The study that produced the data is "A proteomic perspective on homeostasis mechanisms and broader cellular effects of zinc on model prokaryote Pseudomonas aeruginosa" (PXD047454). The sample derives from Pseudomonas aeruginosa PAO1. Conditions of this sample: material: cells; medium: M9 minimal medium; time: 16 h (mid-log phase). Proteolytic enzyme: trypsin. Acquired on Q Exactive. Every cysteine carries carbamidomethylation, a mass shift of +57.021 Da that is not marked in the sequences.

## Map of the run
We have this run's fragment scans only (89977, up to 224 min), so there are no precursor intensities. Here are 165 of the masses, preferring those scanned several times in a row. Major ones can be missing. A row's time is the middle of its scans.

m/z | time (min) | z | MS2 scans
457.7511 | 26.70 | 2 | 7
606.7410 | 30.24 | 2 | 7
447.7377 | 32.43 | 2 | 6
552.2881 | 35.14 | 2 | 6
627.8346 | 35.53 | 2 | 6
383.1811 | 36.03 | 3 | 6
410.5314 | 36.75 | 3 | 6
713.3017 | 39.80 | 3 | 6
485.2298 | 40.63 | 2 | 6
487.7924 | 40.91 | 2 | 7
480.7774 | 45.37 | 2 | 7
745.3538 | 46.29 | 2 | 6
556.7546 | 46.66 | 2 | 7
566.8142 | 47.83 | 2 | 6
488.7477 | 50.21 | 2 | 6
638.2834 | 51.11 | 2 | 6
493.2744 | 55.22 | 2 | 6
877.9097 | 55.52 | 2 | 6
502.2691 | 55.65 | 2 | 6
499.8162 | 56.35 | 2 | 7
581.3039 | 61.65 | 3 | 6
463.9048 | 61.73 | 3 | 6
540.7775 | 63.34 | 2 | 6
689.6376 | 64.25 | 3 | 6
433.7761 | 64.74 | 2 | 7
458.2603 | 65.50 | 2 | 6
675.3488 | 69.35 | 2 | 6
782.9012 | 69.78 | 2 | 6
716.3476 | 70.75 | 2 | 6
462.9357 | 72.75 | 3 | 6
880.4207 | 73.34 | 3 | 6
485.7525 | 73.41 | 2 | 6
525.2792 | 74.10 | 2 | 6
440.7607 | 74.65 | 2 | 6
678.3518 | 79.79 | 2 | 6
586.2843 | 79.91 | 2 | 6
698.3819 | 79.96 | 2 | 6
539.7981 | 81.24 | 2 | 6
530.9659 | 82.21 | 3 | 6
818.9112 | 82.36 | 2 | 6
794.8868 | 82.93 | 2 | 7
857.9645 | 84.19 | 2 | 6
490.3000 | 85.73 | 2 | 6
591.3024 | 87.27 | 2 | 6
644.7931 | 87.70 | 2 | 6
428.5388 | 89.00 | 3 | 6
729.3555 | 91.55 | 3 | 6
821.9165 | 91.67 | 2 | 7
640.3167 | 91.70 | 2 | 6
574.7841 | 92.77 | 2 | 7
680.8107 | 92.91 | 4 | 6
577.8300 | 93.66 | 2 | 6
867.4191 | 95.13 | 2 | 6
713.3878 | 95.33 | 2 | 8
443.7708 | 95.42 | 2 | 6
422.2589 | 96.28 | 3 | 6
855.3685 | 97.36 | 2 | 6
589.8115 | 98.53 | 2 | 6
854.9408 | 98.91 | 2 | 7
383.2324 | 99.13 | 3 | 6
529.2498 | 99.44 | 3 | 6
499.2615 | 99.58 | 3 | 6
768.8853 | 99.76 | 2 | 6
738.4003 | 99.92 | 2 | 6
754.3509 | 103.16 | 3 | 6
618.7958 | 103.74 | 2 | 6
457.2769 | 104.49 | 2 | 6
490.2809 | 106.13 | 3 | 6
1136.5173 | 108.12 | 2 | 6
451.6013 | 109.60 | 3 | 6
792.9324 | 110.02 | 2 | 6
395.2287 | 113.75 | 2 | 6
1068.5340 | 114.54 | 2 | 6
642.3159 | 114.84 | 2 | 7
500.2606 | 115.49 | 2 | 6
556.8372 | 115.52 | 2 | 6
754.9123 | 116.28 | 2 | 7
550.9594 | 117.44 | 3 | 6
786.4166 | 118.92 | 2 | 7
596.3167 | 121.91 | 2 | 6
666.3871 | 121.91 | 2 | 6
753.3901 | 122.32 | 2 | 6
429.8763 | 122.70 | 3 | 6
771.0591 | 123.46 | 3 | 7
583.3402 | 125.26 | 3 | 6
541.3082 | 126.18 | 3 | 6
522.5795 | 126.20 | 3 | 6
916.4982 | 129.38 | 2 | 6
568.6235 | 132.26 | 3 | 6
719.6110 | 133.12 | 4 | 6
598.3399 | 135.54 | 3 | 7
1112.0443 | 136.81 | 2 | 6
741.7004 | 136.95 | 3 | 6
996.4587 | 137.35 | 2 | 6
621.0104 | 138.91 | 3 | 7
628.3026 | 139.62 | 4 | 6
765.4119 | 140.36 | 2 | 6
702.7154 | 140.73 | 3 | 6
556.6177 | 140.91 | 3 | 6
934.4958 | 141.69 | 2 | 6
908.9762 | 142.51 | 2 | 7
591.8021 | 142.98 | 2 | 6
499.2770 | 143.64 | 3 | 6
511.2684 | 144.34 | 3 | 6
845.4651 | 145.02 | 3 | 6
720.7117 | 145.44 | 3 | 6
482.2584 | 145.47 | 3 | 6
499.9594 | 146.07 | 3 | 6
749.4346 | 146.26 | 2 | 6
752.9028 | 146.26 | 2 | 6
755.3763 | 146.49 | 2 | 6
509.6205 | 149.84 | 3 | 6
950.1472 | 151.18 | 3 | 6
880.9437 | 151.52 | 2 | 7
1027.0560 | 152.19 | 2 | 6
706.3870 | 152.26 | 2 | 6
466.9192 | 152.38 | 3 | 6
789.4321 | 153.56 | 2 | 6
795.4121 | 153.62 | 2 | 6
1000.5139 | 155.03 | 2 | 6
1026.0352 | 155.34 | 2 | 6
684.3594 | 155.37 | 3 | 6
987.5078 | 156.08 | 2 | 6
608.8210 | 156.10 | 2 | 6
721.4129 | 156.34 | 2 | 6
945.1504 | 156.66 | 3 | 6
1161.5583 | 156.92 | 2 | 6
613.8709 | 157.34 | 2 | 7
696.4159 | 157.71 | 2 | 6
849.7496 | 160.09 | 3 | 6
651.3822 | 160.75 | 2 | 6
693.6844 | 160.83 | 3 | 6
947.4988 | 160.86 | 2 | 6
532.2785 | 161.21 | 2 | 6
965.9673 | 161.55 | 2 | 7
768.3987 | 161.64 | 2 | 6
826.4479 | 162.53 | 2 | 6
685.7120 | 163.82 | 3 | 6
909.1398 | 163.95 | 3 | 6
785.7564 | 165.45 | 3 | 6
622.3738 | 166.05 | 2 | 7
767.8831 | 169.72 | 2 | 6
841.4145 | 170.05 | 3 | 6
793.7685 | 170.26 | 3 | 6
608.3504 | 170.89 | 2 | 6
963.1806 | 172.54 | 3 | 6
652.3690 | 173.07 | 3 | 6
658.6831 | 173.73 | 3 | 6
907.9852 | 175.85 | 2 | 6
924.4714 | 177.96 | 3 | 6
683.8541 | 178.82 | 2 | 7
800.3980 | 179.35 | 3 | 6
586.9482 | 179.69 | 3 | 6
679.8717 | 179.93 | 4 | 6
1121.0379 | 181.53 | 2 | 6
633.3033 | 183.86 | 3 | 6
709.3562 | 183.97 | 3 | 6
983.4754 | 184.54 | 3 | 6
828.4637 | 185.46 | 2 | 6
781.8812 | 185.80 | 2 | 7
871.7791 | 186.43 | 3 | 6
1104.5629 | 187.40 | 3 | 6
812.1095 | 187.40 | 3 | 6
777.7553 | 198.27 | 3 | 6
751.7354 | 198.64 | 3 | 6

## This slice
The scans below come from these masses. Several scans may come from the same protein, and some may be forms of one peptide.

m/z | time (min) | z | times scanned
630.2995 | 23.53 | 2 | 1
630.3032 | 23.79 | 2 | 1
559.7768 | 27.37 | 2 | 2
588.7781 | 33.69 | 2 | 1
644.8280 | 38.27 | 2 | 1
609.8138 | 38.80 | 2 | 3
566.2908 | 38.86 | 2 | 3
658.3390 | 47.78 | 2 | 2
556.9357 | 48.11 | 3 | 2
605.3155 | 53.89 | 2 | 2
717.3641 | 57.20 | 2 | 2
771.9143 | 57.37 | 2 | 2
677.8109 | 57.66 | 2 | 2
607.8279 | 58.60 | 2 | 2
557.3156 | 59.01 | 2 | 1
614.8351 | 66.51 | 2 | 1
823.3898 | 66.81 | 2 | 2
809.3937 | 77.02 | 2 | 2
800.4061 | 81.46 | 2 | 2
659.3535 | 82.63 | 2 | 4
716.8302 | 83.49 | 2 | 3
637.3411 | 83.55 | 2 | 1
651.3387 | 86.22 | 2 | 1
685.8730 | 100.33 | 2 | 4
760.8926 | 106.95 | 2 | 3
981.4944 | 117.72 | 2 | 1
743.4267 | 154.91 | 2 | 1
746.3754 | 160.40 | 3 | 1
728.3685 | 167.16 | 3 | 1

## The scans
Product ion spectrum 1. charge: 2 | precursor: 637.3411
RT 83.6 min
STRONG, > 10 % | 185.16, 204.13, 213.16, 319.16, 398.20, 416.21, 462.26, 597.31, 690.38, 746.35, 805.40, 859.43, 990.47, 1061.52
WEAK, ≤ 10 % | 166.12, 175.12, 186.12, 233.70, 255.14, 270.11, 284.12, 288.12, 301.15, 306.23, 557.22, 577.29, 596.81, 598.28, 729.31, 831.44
Assignments: 175.12 y(1); 462.26 y(4); 577.29 y(5); 690.38 y(6); 805.40 y(7); 990.47 y(9); 1061.52 y(10); 213.16 b(2); 185.16 a(2)
Suggested sequence: IVAGQDLDLSSR
Estimated confidence: very high
Source protein: Filamentous haemagglutinin FhaB/tRNA nuclease CdiA-like TPS domain-containing protein (PA2462, Q9I120)
Apparently also in the isolation window: KGDLSNMIPDGK, charge 2, m/z 637.82; its peaks: 186.12 b(2); 204.13 y(2); 301.15 b(3); 319.16 y(3); 416.21 y(4); 746.35 b(7); 859.43 b(8)

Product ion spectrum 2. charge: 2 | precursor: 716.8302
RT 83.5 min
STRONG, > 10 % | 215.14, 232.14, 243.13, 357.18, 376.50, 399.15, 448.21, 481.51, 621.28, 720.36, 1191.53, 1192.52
Assignments: 232.14 y(2); 448.21 y(4); 243.13 b(2); 357.18 b(3); 215.14 a(2)
Suggested sequence: LENDDGDLLSEGR
Estimated confidence: high
Source protein: Filamentous haemagglutinin FhaB/tRNA nuclease CdiA-like TPS domain-containing protein (PA2462, Q9I120)

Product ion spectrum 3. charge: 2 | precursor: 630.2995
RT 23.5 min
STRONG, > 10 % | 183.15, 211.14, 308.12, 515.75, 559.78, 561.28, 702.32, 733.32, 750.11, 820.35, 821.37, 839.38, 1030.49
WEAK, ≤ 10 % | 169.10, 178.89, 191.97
Assignments: 561.28 y(6); 733.32 y(8); 820.35 y(9); 1030.49 y(11); 515.75 y(11) 2+; 169.10 internal AP; 183.15 internal PI-CO; 211.14 internal PI
Suggested sequence: ASAPISGDGGNTGR
Estimated confidence: high
Source protein: Filamentous haemagglutinin FhaB/tRNA nuclease CdiA-like TPS domain-containing protein (PA2462, Q9I120)

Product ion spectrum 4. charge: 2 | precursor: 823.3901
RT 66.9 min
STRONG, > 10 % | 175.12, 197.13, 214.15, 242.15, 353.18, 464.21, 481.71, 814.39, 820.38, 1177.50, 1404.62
Assignments: 175.12 y(1); 464.21 y(4); 820.38 y(8); 1177.50 y(12); 1404.62 y(15); 242.15 b(2); 353.18 b(4)-NH3; 214.15 a(2); 814.39 prec-H2O 2+
Suggested sequence: QLGAVDNGAGGEISSDR
Estimated confidence: high
Source protein: Filamentous haemagglutinin FhaB/tRNA nuclease CdiA-like TPS domain-containing protein (PA2462, Q9I120)

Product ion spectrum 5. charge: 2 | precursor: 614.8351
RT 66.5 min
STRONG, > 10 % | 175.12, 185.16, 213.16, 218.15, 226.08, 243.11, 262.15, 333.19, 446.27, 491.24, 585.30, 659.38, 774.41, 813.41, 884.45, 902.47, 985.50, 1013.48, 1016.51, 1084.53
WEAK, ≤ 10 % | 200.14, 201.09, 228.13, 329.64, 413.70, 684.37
Assignments: 175.12 y(1); 262.15 y(2); 333.19 y(3); 446.27 y(4); 659.38 y(7); 774.41 y(8); 902.47 y(9); 1016.51 y(10); 213.16 b(2); 884.45 y(9)-H2O; 185.16 a(2); 200.14 internal LN-CO; 228.13 internal LN; 243.11 internal NQ
Suggested sequence: VLNQDGGVLASR
Estimated confidence: very high
Source protein: Filamentous haemagglutinin FhaB/tRNA nuclease CdiA-like TPS domain-containing protein (PA2462, Q9I120)
Apparently also in the isolation window: RVEAEVEAEAK, charge 2, m/z 615.82; its peaks: 218.15 y(2); 585.30 b(5); 684.37 b(6); 813.41 b(7); 1013.48 b(9); 1084.53 b(10)

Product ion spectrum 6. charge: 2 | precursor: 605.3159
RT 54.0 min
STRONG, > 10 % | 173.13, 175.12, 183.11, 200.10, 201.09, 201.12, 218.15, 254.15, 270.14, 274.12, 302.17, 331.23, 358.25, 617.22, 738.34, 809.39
Assignments: 175.12 y(1); 738.34 y(7); 809.39 y(8); 201.12 b(2); 183.11 b(2)-H2O; 270.14 b(3)-H2O; 173.13 a(2); 302.17 internal TSL
Suggested sequence: VTSLAGSAYQGR
Estimated confidence: high
Source protein: Filamentous haemagglutinin FhaB/tRNA nuclease CdiA-like TPS domain-containing protein (PA2462, Q9I120)

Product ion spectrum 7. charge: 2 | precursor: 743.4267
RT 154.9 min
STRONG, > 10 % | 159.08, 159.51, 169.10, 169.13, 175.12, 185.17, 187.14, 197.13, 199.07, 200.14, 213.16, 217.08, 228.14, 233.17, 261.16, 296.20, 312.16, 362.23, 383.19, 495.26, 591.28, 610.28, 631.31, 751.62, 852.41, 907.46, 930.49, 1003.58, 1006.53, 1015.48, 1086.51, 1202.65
Assignments: 175.12 y(1); 631.31 y(6); 907.46 y(8); 1006.53 y(9); 1202.65 y(11); 213.16 b(2); 495.26 y(9)-NH3 2+; 185.17 a(2); 169.10 internal AP; 169.13 internal PV-CO; 197.13 internal PV; 296.20 internal PVV
Suggested sequence: VLAPVVYLAQAEGR
Estimated confidence: high
Source protein: Filamentous haemagglutinin FhaB/tRNA nuclease CdiA-like TPS domain-containing protein (PA2462, Q9I120)

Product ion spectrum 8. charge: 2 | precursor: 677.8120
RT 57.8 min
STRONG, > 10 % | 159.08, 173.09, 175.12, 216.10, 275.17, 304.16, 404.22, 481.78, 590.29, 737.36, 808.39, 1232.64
Assignments: 175.12 y(1); 404.22 y(4); 590.29 y(6); 737.36 y(7); 808.39 y(8); 159.08 b(2); 216.10 b(3)
Suggested sequence: GTGTTEAFADSAAR
Estimated confidence: very high
Source protein: Filamentous haemagglutinin FhaB/tRNA nuclease CdiA-like TPS domain-containing protein (PA2462, Q9I120)

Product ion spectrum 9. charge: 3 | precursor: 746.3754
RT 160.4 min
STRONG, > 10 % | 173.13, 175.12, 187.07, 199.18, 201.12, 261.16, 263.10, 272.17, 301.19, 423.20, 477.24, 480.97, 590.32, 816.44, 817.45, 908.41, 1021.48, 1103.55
Assignments: 175.12 y(1); 477.24 y(4); 590.32 y(5); 817.45 y(8); 1103.55 y(11); 423.20 b(4); 908.41 b(9); 1021.48 b(10); 173.13 internal LS-CO; 201.12 internal LS
Suggested sequence: DGLHLDGAELLNGDGGLLSSQR
Estimated confidence: high
Source protein: Filamentous haemagglutinin FhaB/tRNA nuclease CdiA-like TPS domain-containing protein (PA2462, Q9I120)

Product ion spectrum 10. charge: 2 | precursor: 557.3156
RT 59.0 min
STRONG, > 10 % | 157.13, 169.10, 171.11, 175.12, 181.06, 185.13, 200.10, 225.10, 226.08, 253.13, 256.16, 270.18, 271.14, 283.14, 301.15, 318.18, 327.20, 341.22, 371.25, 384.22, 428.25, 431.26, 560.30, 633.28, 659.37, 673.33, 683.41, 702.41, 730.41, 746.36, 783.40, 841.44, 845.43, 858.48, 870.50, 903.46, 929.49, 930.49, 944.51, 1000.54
Assignments: 318.18 y(3); 431.26 y(4); 560.30 y(5); 659.37 y(6); 730.41 y(7); 858.48 y(8); 929.49 y(9); 1000.54 y(10); 185.13 b(2); 256.16 b(3); 384.22 b(4); 301.15 y(3)-NH3; 841.44 y(8)-NH3; 157.13 a(2); 171.11 internal AV; 200.10 internal AQ; 271.14 internal AAQ
Suggested sequence: IAAQAVELNGK
Estimated confidence: very high
Source protein: Filamentous haemagglutinin FhaB/tRNA nuclease CdiA-like TPS domain-containing protein (PA2462, Q9I120)

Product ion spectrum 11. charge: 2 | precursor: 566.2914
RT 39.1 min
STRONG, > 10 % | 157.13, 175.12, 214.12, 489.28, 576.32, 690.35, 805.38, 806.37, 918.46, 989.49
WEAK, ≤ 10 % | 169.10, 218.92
Assignments: 175.12 y(1); 489.28 y(5); 576.32 y(6); 690.35 y(7); 805.38 y(8); 918.46 y(9); 989.49 y(10); 214.12 b(3)
Suggested sequence: AAAIDNSGGSLR
Estimated confidence: very high
Source protein: Filamentous haemagglutinin FhaB/tRNA nuclease CdiA-like TPS domain-containing protein (PA2462, Q9I120)

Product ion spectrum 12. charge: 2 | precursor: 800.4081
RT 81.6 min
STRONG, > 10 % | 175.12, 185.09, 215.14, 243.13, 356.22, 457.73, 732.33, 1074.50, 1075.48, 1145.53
Assignments: 175.12 y(1); 732.33 y(7); 1074.50 y(10); 1145.53 y(11); 243.13 b(2); 356.22 b(3); 215.14 a(2)
Suggested sequence: LELVADQVSNGNQGR
Estimated confidence: high
Source protein: Filamentous haemagglutinin FhaB/tRNA nuclease CdiA-like TPS domain-containing protein (PA2462, Q9I120)

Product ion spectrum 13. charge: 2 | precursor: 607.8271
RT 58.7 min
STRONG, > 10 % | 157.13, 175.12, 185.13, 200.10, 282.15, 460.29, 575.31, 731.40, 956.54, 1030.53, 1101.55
Assignments: 175.12 y(1); 460.29 y(4); 575.31 y(5); 731.40 y(7); 1030.53 y(10); 1101.55 y(11); 185.13 b(2); 157.13 a(2)
Suggested sequence: IAGNQGVDITAR
Estimated confidence: very high
Source protein: Filamentous haemagglutinin FhaB/tRNA nuclease CdiA-like TPS domain-containing protein (PA2462, Q9I120)

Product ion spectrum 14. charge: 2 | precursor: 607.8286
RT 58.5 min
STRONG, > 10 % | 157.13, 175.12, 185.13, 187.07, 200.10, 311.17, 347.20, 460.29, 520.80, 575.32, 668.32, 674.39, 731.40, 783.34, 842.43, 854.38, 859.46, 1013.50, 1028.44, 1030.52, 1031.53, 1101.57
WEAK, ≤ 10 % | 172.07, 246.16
The same precursor as scan 13 and at about the same time. The peaks in common include scan 13's b(2), y(1), y(4), y(5), y(7), y(10) and y(11).
Assignments: 175.12 y(1); 246.16 y(2); 347.20 y(3); 460.29 y(4); 575.32 y(5); 674.39 y(6); 731.40 y(7); 859.46 y(8); 1030.52 y(10); 1101.57 y(11); 185.13 b(2); 842.43 y(8)-NH3; 1013.50 y(10)-NH3; 157.13 a(2); 172.07 internal GN; 1031.53 y(10) isotope
Suggested sequence: IAGNQGVDITAR
Estimated confidence: very high
Source protein: Filamentous haemagglutinin FhaB/tRNA nuclease CdiA-like TPS domain-containing protein (PA2462, Q9I120)

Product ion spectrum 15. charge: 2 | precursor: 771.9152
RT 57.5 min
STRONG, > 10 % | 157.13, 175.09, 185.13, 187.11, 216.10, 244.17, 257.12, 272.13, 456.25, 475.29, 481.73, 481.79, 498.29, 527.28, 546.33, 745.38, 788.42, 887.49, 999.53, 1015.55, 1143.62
Assignments: 475.29 y(5); 546.33 y(6); 788.42 y(8); 887.49 y(9); 1015.55 y(10); 1143.62 y(12); 185.13 b(2); 157.13 a(2); 244.17 a(3); 216.10 internal SQ; 257.12 internal QGA
Suggested sequence: LASQGAQVNQASGALK
Estimated confidence: high
Source protein: Filamentous haemagglutinin FhaB/tRNA nuclease CdiA-like TPS domain-containing protein (PA2462, Q9I120)

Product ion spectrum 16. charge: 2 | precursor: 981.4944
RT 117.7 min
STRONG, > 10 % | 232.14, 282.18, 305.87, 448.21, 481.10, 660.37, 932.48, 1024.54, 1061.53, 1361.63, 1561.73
Assignments: 232.14 y(2); 448.21 y(4); 660.37 y(6); 932.48 y(9); 1061.53 y(10); 1361.63 y(13); 1561.73 y(15); 282.18 b(3)-H2O
Suggested sequence: ISVTSLDNAEQGSLVSEGR
Estimated confidence: high
Source protein: Filamentous haemagglutinin FhaB/tRNA nuclease CdiA-like TPS domain-containing protein (PA2462, Q9I120)

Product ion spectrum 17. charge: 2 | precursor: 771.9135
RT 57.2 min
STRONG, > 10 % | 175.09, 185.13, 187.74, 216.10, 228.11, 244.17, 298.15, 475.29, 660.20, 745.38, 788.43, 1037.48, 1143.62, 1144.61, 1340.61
Same precursor as scan 15 and at about the same time. The peaks in common include scan 15's b(2), y(5), y(8) and y(12).
Assignments: 475.29 y(5); 788.43 y(8); 1143.62 y(12); 185.13 b(2); 244.17 a(3); 216.10 internal ASG
Suggested sequence: LASQGAQVNQASGALK
Estimated confidence: high
Source protein: Filamentous haemagglutinin FhaB/tRNA nuclease CdiA-like TPS domain-containing protein (PA2462, Q9I120)

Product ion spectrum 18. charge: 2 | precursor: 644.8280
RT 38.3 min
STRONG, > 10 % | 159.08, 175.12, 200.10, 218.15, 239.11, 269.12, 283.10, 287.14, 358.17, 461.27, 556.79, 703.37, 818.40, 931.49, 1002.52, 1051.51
Assignments: 461.27 y(5); 703.37 y(7); 818.40 y(8); 931.49 y(9); 1002.52 y(10); 159.08 b(2); 287.14 b(3); 358.17 b(4); 556.79 y(11)-H2O 2+; 269.12 b(3)-H2O; 200.10 internal QA
Suggested sequence: ASQALDNQGGSLK
Estimated confidence: very high
Source protein: Filamentous haemagglutinin FhaB/tRNA nuclease CdiA-like TPS domain-containing protein (PA2462, Q9I120)

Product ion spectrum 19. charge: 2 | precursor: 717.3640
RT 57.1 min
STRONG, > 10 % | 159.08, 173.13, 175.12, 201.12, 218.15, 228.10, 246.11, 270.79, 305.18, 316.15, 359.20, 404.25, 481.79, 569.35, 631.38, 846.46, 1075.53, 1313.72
Assignments: 218.15 y(2); 305.18 y(3); 404.25 y(4); 631.38 y(7); 846.46 y(9); 1075.53 y(11); 159.08 b(2); 246.11 b(3); 201.12 y(2)-NH3; 228.10 b(3)-H2O
Suggested sequence: SASLDNSQGGIVSAK
Estimated confidence: very high
Source protein: Filamentous haemagglutinin FhaB/tRNA nuclease CdiA-like TPS domain-containing protein (PA2462, Q9I120)

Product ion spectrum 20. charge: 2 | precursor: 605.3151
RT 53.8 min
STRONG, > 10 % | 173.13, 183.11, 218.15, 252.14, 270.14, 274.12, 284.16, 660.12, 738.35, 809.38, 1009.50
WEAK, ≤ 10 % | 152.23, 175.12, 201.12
The same precursor as scan 6 and at about the same time. Shared peaks include scan 6's b(2), y(1), y(7) and y(8).
Assignments: 175.12 y(1); 738.35 y(7); 809.38 y(8); 1009.50 y(10); 201.12 b(2); 183.11 b(2)-H2O; 270.14 b(3)-H2O; 173.13 a(2)
Suggested sequence: VTSLAGSAYQGR
Estimated confidence: high
Source protein: Filamentous haemagglutinin FhaB/tRNA nuclease CdiA-like TPS domain-containing protein (PA2462, Q9I120)

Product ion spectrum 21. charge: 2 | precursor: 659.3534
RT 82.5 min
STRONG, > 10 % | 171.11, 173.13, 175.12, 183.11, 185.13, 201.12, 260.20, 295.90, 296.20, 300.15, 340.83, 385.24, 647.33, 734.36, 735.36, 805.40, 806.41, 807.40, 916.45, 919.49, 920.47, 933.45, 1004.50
Assignments: 260.20 y(2); 647.33 y(6); 734.36 y(7); 805.40 y(8); 933.45 y(9); 1004.50 y(10); 201.12 b(2); 385.24 b(4); 183.11 b(2)-H2O; 296.20 b(3)-H2O; 173.13 a(2); 185.13 internal LA
Suggested sequence: LSLAQASSQGDLK
Estimated confidence: very high
Source protein: Filamentous haemagglutinin FhaB/tRNA nuclease CdiA-like TPS domain-containing protein (PA2462, Q9I120)

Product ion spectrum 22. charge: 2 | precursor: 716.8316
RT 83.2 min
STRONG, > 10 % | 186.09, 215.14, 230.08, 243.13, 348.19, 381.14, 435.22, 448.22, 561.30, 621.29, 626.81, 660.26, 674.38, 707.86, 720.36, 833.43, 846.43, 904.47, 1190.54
Assignments: 448.22 y(4); 561.30 y(5); 674.38 y(6); 846.43 y(8); 1190.54 y(11); 243.13 b(2); 215.14 a(2); 230.08 internal ND
Suggested sequence: LENDDGDLLSEGR
Estimated confidence: high
Source protein: Filamentous haemagglutinin FhaB/tRNA nuclease CdiA-like TPS domain-containing protein (PA2462, Q9I120)

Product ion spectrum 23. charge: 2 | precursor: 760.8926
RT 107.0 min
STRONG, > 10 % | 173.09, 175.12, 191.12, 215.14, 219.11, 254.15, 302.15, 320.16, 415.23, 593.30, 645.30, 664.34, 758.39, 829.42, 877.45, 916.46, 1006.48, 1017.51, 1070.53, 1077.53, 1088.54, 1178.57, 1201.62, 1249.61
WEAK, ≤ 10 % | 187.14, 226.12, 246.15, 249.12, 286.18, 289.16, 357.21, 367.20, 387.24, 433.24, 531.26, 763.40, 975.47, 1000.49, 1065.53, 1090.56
Assignments: 175.12 y(1); 289.16 y(3); 531.26 y(5); 645.30 y(6); 758.39 y(7); 829.42 y(8); 916.46 y(9); 1017.51 y(10); 1088.54 y(11); 1201.62 y(12); 219.11 b(2); 320.16 b(3); 433.24 b(4); 763.40 b(8); 1000.49 y(10)-NH3; 1070.53 y(11)-H2O; 302.15 b(3)-H2O; 415.23 b(4)-H2O; 191.12 a(2); 187.14 internal TL-CO; 215.14 internal TL; 249.12 internal FT; 286.18 internal TLA
Suggested sequence: AFTLATSALNNQGGR
Estimated confidence: very high
Source protein: Filamentous haemagglutinin FhaB/tRNA nuclease CdiA-like TPS domain-containing protein (PA2462, Q9I120)
Apparently also in the isolation window: ATVATAENVAAFEAR, charge 2, m/z 760.89; its peaks: 173.09 b(2); 246.15 y(2); 593.30 y(5); 664.34 y(6); 877.45 y(8); 1077.53 y(10); 1178.57 y(11); 1249.61 y(12)

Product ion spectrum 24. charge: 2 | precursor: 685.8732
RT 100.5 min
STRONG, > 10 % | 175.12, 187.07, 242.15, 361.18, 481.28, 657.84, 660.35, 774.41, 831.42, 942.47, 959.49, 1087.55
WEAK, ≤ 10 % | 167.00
Assignments: 175.12 y(1); 361.18 y(3); 774.41 y(8); 831.42 y(9); 959.49 y(10); 1087.55 y(11); 942.47 y(10)-NH3; 187.07 internal GE; 242.15 internal LQ
Suggested sequence: GLLQQGGGSLVGER
Estimated confidence: high
Source protein: Filamentous haemagglutinin FhaB/tRNA nuclease CdiA-like TPS domain-containing protein (PA2462, Q9I120)

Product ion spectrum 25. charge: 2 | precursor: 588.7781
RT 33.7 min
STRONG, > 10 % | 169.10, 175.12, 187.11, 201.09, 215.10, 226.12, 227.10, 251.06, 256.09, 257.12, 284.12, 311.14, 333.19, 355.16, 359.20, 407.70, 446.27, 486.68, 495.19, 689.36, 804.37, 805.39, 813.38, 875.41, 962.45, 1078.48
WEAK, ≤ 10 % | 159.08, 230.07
Assignments: 175.12 y(1); 333.19 y(3); 446.27 y(4); 689.36 y(7); 962.45 y(10); 215.10 b(2); 284.12 b(3)-H2O; 355.16 b(4)-H2O; 187.11 a(2); 159.08 internal SA; 230.07 internal DGG
Suggested sequence: VDSADGGEISAR
Estimated confidence: very high
Source protein: Filamentous haemagglutinin FhaB/tRNA nuclease CdiA-like TPS domain-containing protein (PA2462, Q9I120)

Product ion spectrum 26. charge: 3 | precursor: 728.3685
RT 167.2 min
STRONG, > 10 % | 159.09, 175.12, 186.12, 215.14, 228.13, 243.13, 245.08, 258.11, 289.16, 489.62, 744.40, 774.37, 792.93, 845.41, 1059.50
Assignments: 175.12 y(1); 289.16 y(2); 774.37 y(6); 845.41 y(7); 1059.50 y(9); 258.11 b(3); 215.14 internal TL; 228.13 internal QV; 243.13 internal EI
Suggested sequence: AGEIASPGQVTLDVAEQLDNR
Estimated confidence: high
Source protein: Filamentous haemagglutinin FhaB/tRNA nuclease CdiA-like TPS domain-containing protein (PA2462, Q9I120)

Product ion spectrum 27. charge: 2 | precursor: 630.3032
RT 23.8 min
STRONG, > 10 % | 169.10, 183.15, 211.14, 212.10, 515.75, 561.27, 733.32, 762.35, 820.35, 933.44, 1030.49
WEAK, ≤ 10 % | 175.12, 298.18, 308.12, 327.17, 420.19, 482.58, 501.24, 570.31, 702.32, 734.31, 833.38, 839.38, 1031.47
Same precursor as scan 3 and at about the same time. The peaks in common include that scan's y(6), y(8), y(9), y(11) and y(11) 2+.
Assignments: 175.12 y(1); 561.27 y(6); 733.32 y(8); 820.35 y(9); 933.44 y(10); 1030.49 y(11); 515.75 y(11) 2+; 327.17 b(4); 212.10 b(3)-H2O; 169.10 internal AP; 183.15 internal PI-CO; 211.14 internal PI; 298.18 internal PIS
Suggested sequence: ASAPISGDGGNTGR
Estimated confidence: high
Source protein: Filamentous haemagglutinin FhaB/tRNA nuclease CdiA-like TPS domain-containing protein (PA2462, Q9I120)

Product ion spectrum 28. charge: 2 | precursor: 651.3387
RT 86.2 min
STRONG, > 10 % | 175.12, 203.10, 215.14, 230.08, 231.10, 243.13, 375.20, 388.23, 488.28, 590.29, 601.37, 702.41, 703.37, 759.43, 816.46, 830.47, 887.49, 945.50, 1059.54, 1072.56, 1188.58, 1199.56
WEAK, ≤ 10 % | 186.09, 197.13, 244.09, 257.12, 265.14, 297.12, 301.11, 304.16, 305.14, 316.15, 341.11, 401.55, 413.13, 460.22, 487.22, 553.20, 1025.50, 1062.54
Assignments: 175.12 y(1); 304.16 y(2); 375.20 y(3); 488.28 y(4); 601.37 y(5); 702.41 y(6); 759.43 y(7); 830.47 y(8); 945.50 y(9); 1059.54 y(10); 1188.58 y(11); 243.13 b(2); 215.14 a(2); 230.08 internal ND; 244.09 internal EN; 301.11 internal NDA
Suggested sequence: LENDAGTLIAER
Estimated confidence: very high
Source protein: Filamentous haemagglutinin FhaB/tRNA nuclease CdiA-like TPS domain-containing protein (PA2462, Q9I120)

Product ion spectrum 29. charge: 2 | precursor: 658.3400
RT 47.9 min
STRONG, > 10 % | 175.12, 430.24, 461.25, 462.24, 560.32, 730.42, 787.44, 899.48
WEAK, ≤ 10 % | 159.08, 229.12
Assignments: 175.12 y(1); 461.25 y(4); 560.32 y(5); 730.42 y(7); 787.44 y(8); 229.12 b(2); 159.08 internal SA
Suggested sequence: LDNGQGGLVSAQR isolated at M+1
Estimated confidence: high
Next best: LDN(+0.98)GQGGLVSAQR - very low
Either deamidation, or the instrument picked a heavier isotope.
Source protein: Filamentous haemagglutinin FhaB/tRNA nuclease CdiA-like TPS domain-containing protein (PA2462, Q9I120)

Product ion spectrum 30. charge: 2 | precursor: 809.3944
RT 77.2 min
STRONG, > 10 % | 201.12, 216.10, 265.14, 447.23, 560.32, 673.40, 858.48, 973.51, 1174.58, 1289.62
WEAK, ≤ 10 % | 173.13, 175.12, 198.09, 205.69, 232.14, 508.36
Assignments: 175.12 y(1); 232.14 y(2); 447.23 y(4); 560.32 y(5); 673.40 y(6); 858.48 y(8); 973.51 y(9); 1174.58 y(11); 1289.62 y(12); 216.10 b(3); 198.09 b(3)-H2O; 173.13 internal SL-CO; 201.12 internal SL
Suggested sequence: GASLDNSDGQLISQGR
Estimated confidence: very high
Source protein: Filamentous haemagglutinin FhaB/tRNA nuclease CdiA-like TPS domain-containing protein (PA2462, Q9I120)

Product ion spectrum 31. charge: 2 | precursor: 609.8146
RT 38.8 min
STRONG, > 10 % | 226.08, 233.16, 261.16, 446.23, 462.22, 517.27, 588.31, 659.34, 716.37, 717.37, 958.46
Assignments: 446.23 y(5); 517.27 y(6); 588.31 y(7); 659.34 y(8); 716.37 y(9); 261.16 b(2); 958.46 b(10); 233.16 a(2)
Suggested sequence: FLNQGAAAGQGGK
Estimated confidence: very high
Source protein: Filamentous haemagglutinin FhaB/tRNA nuclease CdiA-like TPS domain-containing protein (PA2462, Q9I120)

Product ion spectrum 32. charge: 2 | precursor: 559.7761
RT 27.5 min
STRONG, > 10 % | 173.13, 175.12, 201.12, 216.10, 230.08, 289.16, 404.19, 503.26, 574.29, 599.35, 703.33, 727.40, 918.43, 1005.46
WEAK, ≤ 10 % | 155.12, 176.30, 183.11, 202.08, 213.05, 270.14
Assignments: 175.12 y(1); 289.16 y(2); 404.19 y(3); 503.26 y(4); 574.29 y(5); 703.33 y(6); 918.43 y(8); 1005.46 y(9); 201.12 b(2); 183.11 b(2)-H2O; 270.14 b(3)-H2O; 173.13 a(2); 202.08 internal DN-CO; 216.10 internal SQ; 230.08 internal DN
Suggested sequence: LSSQEAVDNR
Estimated confidence: very high
Source protein: Filamentous haemagglutinin FhaB/tRNA nuclease CdiA-like TPS domain-containing protein (PA2462, Q9I120)

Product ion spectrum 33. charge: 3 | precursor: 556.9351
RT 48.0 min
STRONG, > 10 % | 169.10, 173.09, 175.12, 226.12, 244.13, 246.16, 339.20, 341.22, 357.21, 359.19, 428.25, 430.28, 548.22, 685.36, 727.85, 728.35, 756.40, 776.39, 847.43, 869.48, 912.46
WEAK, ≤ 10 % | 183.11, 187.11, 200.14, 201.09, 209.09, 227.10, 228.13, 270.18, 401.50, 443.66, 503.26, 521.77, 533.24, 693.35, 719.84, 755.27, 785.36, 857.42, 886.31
Assignments: 175.12 y(1); 246.16 y(2); 776.39 y(8); 847.43 y(9); 727.85 y(15) 2+; 785.36 y(16) 2+; 187.11 a(2); 244.13 a(3); 728.35 y(15) 2+ isotope
Suggested sequence: VDGALDNHAEGTVSGAR
Estimated confidence: high
Source protein: Filamentous haemagglutinin FhaB/tRNA nuclease CdiA-like TPS domain-containing protein (PA2462, Q9I120)
Apparently also in the isolation window: DKLAPLGGDAR, charge 2, m/z 556.80; its peaks: 357.21 b(3); 428.25 b(4); 685.36 y(7); 756.40 y(8); 869.48 y(9)

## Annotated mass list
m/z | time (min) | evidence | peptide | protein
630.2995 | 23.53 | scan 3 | ASAPISGDGGNTGR | Filamentous haemagglutinin FhaB/tRNA nuclease CdiA-like TPS domain-containing protein (Q9I120)
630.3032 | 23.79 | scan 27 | ASAPISGDGGNTGR | Filamentous haemagglutinin FhaB/tRNA nuclease CdiA-like TPS domain-containing protein (Q9I120)
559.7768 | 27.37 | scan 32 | LSSQEAVDNR | Filamentous haemagglutinin FhaB/tRNA nuclease CdiA-like TPS domain-containing protein (Q9I120)
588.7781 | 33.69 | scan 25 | VDSADGGEISAR | Filamentous haemagglutinin FhaB/tRNA nuclease CdiA-like TPS domain-containing protein (Q9I120)
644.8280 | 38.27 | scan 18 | ASQALDNQGGSLK | Filamentous haemagglutinin FhaB/tRNA nuclease CdiA-like TPS domain-containing protein (Q9I120)
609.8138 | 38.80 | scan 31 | FLNQGAAAGQGGK | Filamentous haemagglutinin FhaB/tRNA nuclease CdiA-like TPS domain-containing protein (Q9I120)
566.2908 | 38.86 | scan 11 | AAAIDNSGGSLR | Filamentous haemagglutinin FhaB/tRNA nuclease CdiA-like TPS domain-containing protein (Q9I120)
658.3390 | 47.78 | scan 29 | LDNGQGGLVSAQR isolated at M+1 | Filamentous haemagglutinin FhaB/tRNA nuclease CdiA-like TPS domain-containing protein (Q9I120)
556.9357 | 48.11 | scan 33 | VDGALDNHAEGTVSGAR | Filamentous haemagglutinin FhaB/tRNA nuclease CdiA-like TPS domain-containing protein (Q9I120)
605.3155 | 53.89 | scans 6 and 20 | VTSLAGSAYQGR | Filamentous haemagglutinin FhaB/tRNA nuclease CdiA-like TPS domain-containing protein (Q9I120)
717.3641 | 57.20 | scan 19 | SASLDNSQGGIVSAK | Filamentous haemagglutinin FhaB/tRNA nuclease CdiA-like TPS domain-containing protein (Q9I120)
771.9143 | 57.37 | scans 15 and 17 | LASQGAQVNQASGALK | Filamentous haemagglutinin FhaB/tRNA nuclease CdiA-like TPS domain-containing protein (Q9I120)
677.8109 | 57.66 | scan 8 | GTGTTEAFADSAAR | Filamentous haemagglutinin FhaB/tRNA nuclease CdiA-like TPS domain-containing protein (Q9I120)
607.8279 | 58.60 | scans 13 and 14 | IAGNQGVDITAR | Filamentous haemagglutinin FhaB/tRNA nuclease CdiA-like TPS domain-containing protein (Q9I120)
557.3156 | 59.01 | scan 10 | IAAQAVELNGK | Filamentous haemagglutinin FhaB/tRNA nuclease CdiA-like TPS domain-containing protein (Q9I120)
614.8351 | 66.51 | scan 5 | VLNQDGGVLASR | Filamentous haemagglutinin FhaB/tRNA nuclease CdiA-like TPS domain-containing protein (Q9I120)
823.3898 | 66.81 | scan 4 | QLGAVDNGAGGEISSDR | Filamentous haemagglutinin FhaB/tRNA nuclease CdiA-like TPS domain-containing protein (Q9I120)
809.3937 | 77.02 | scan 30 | GASLDNSDGQLISQGR | Filamentous haemagglutinin FhaB/tRNA nuclease CdiA-like TPS domain-containing protein (Q9I120)
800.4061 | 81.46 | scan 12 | LELVADQVSNGNQGR | Filamentous haemagglutinin FhaB/tRNA nuclease CdiA-like TPS domain-containing protein (Q9I120)
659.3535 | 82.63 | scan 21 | LSLAQASSQGDLK | Filamentous haemagglutinin FhaB/tRNA nuclease CdiA-like TPS domain-containing protein (Q9I120)
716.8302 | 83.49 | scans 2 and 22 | LENDDGDLLSEGR | Filamentous haemagglutinin FhaB/tRNA nuclease CdiA-like TPS domain-containing protein (Q9I120)
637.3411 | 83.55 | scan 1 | IVAGQDLDLSSR | Filamentous haemagglutinin FhaB/tRNA nuclease CdiA-like TPS domain-containing protein (Q9I120)
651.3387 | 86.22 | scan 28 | LENDAGTLIAER | Filamentous haemagglutinin FhaB/tRNA nuclease CdiA-like TPS domain-containing protein (Q9I120)
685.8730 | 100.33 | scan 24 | GLLQQGGGSLVGER | Filamentous haemagglutinin FhaB/tRNA nuclease CdiA-like TPS domain-containing protein (Q9I120)
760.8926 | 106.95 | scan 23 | AFTLATSALNNQGGR | Filamentous haemagglutinin FhaB/tRNA nuclease CdiA-like TPS domain-containing protein (Q9I120)
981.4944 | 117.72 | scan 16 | ISVTSLDNAEQGSLVSEGR | Filamentous haemagglutinin FhaB/tRNA nuclease CdiA-like TPS domain-containing protein (Q9I120)
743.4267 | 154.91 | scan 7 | VLAPVVYLAQAEGR | Filamentous haemagglutinin FhaB/tRNA nuclease CdiA-like TPS domain-containing protein (Q9I120)
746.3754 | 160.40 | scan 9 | DGLHLDGAELLNGDGGLLSSQR | Filamentous haemagglutinin FhaB/tRNA nuclease CdiA-like TPS domain-containing protein (Q9I120)
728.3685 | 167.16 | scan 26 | AGEIASPGQVTLDVAEQLDNR | Filamentous haemagglutinin FhaB/tRNA nuclease CdiA-like TPS domain-containing protein (Q9I120)

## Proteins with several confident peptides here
- Scans 1, 2, 3, 4, 5, 6, 7, 8, 9, 10, 11, 12, 13, 14, 15, 16, 17, 18, 19, 20, 21, 22, 23, 24, 25, 26, 27, 28, 29, 30, 31, 32 and 33: 28 peptides of Filamentous haemagglutinin FhaB/tRNA nuclease CdiA-like TPS domain-containing protein (PA2462, Q9I120). These scans cover residues 289-312, 391-403, 525-536, 803-817, 873-884, 940-951, 1488-1497, 1704-1716, 1789-1809, 1826-1837, 1927-1941, 2255-2276, 2410-2423, 2534-2567, 2871-2887, 2956-2972, 3062-3073, 3254-3266, 3293-3308, 3528-3540, 3571-3582, 4184-4199, 4236-4247, 4257-4270, 4548-4561 and 4658-4671 of its 5627 residues.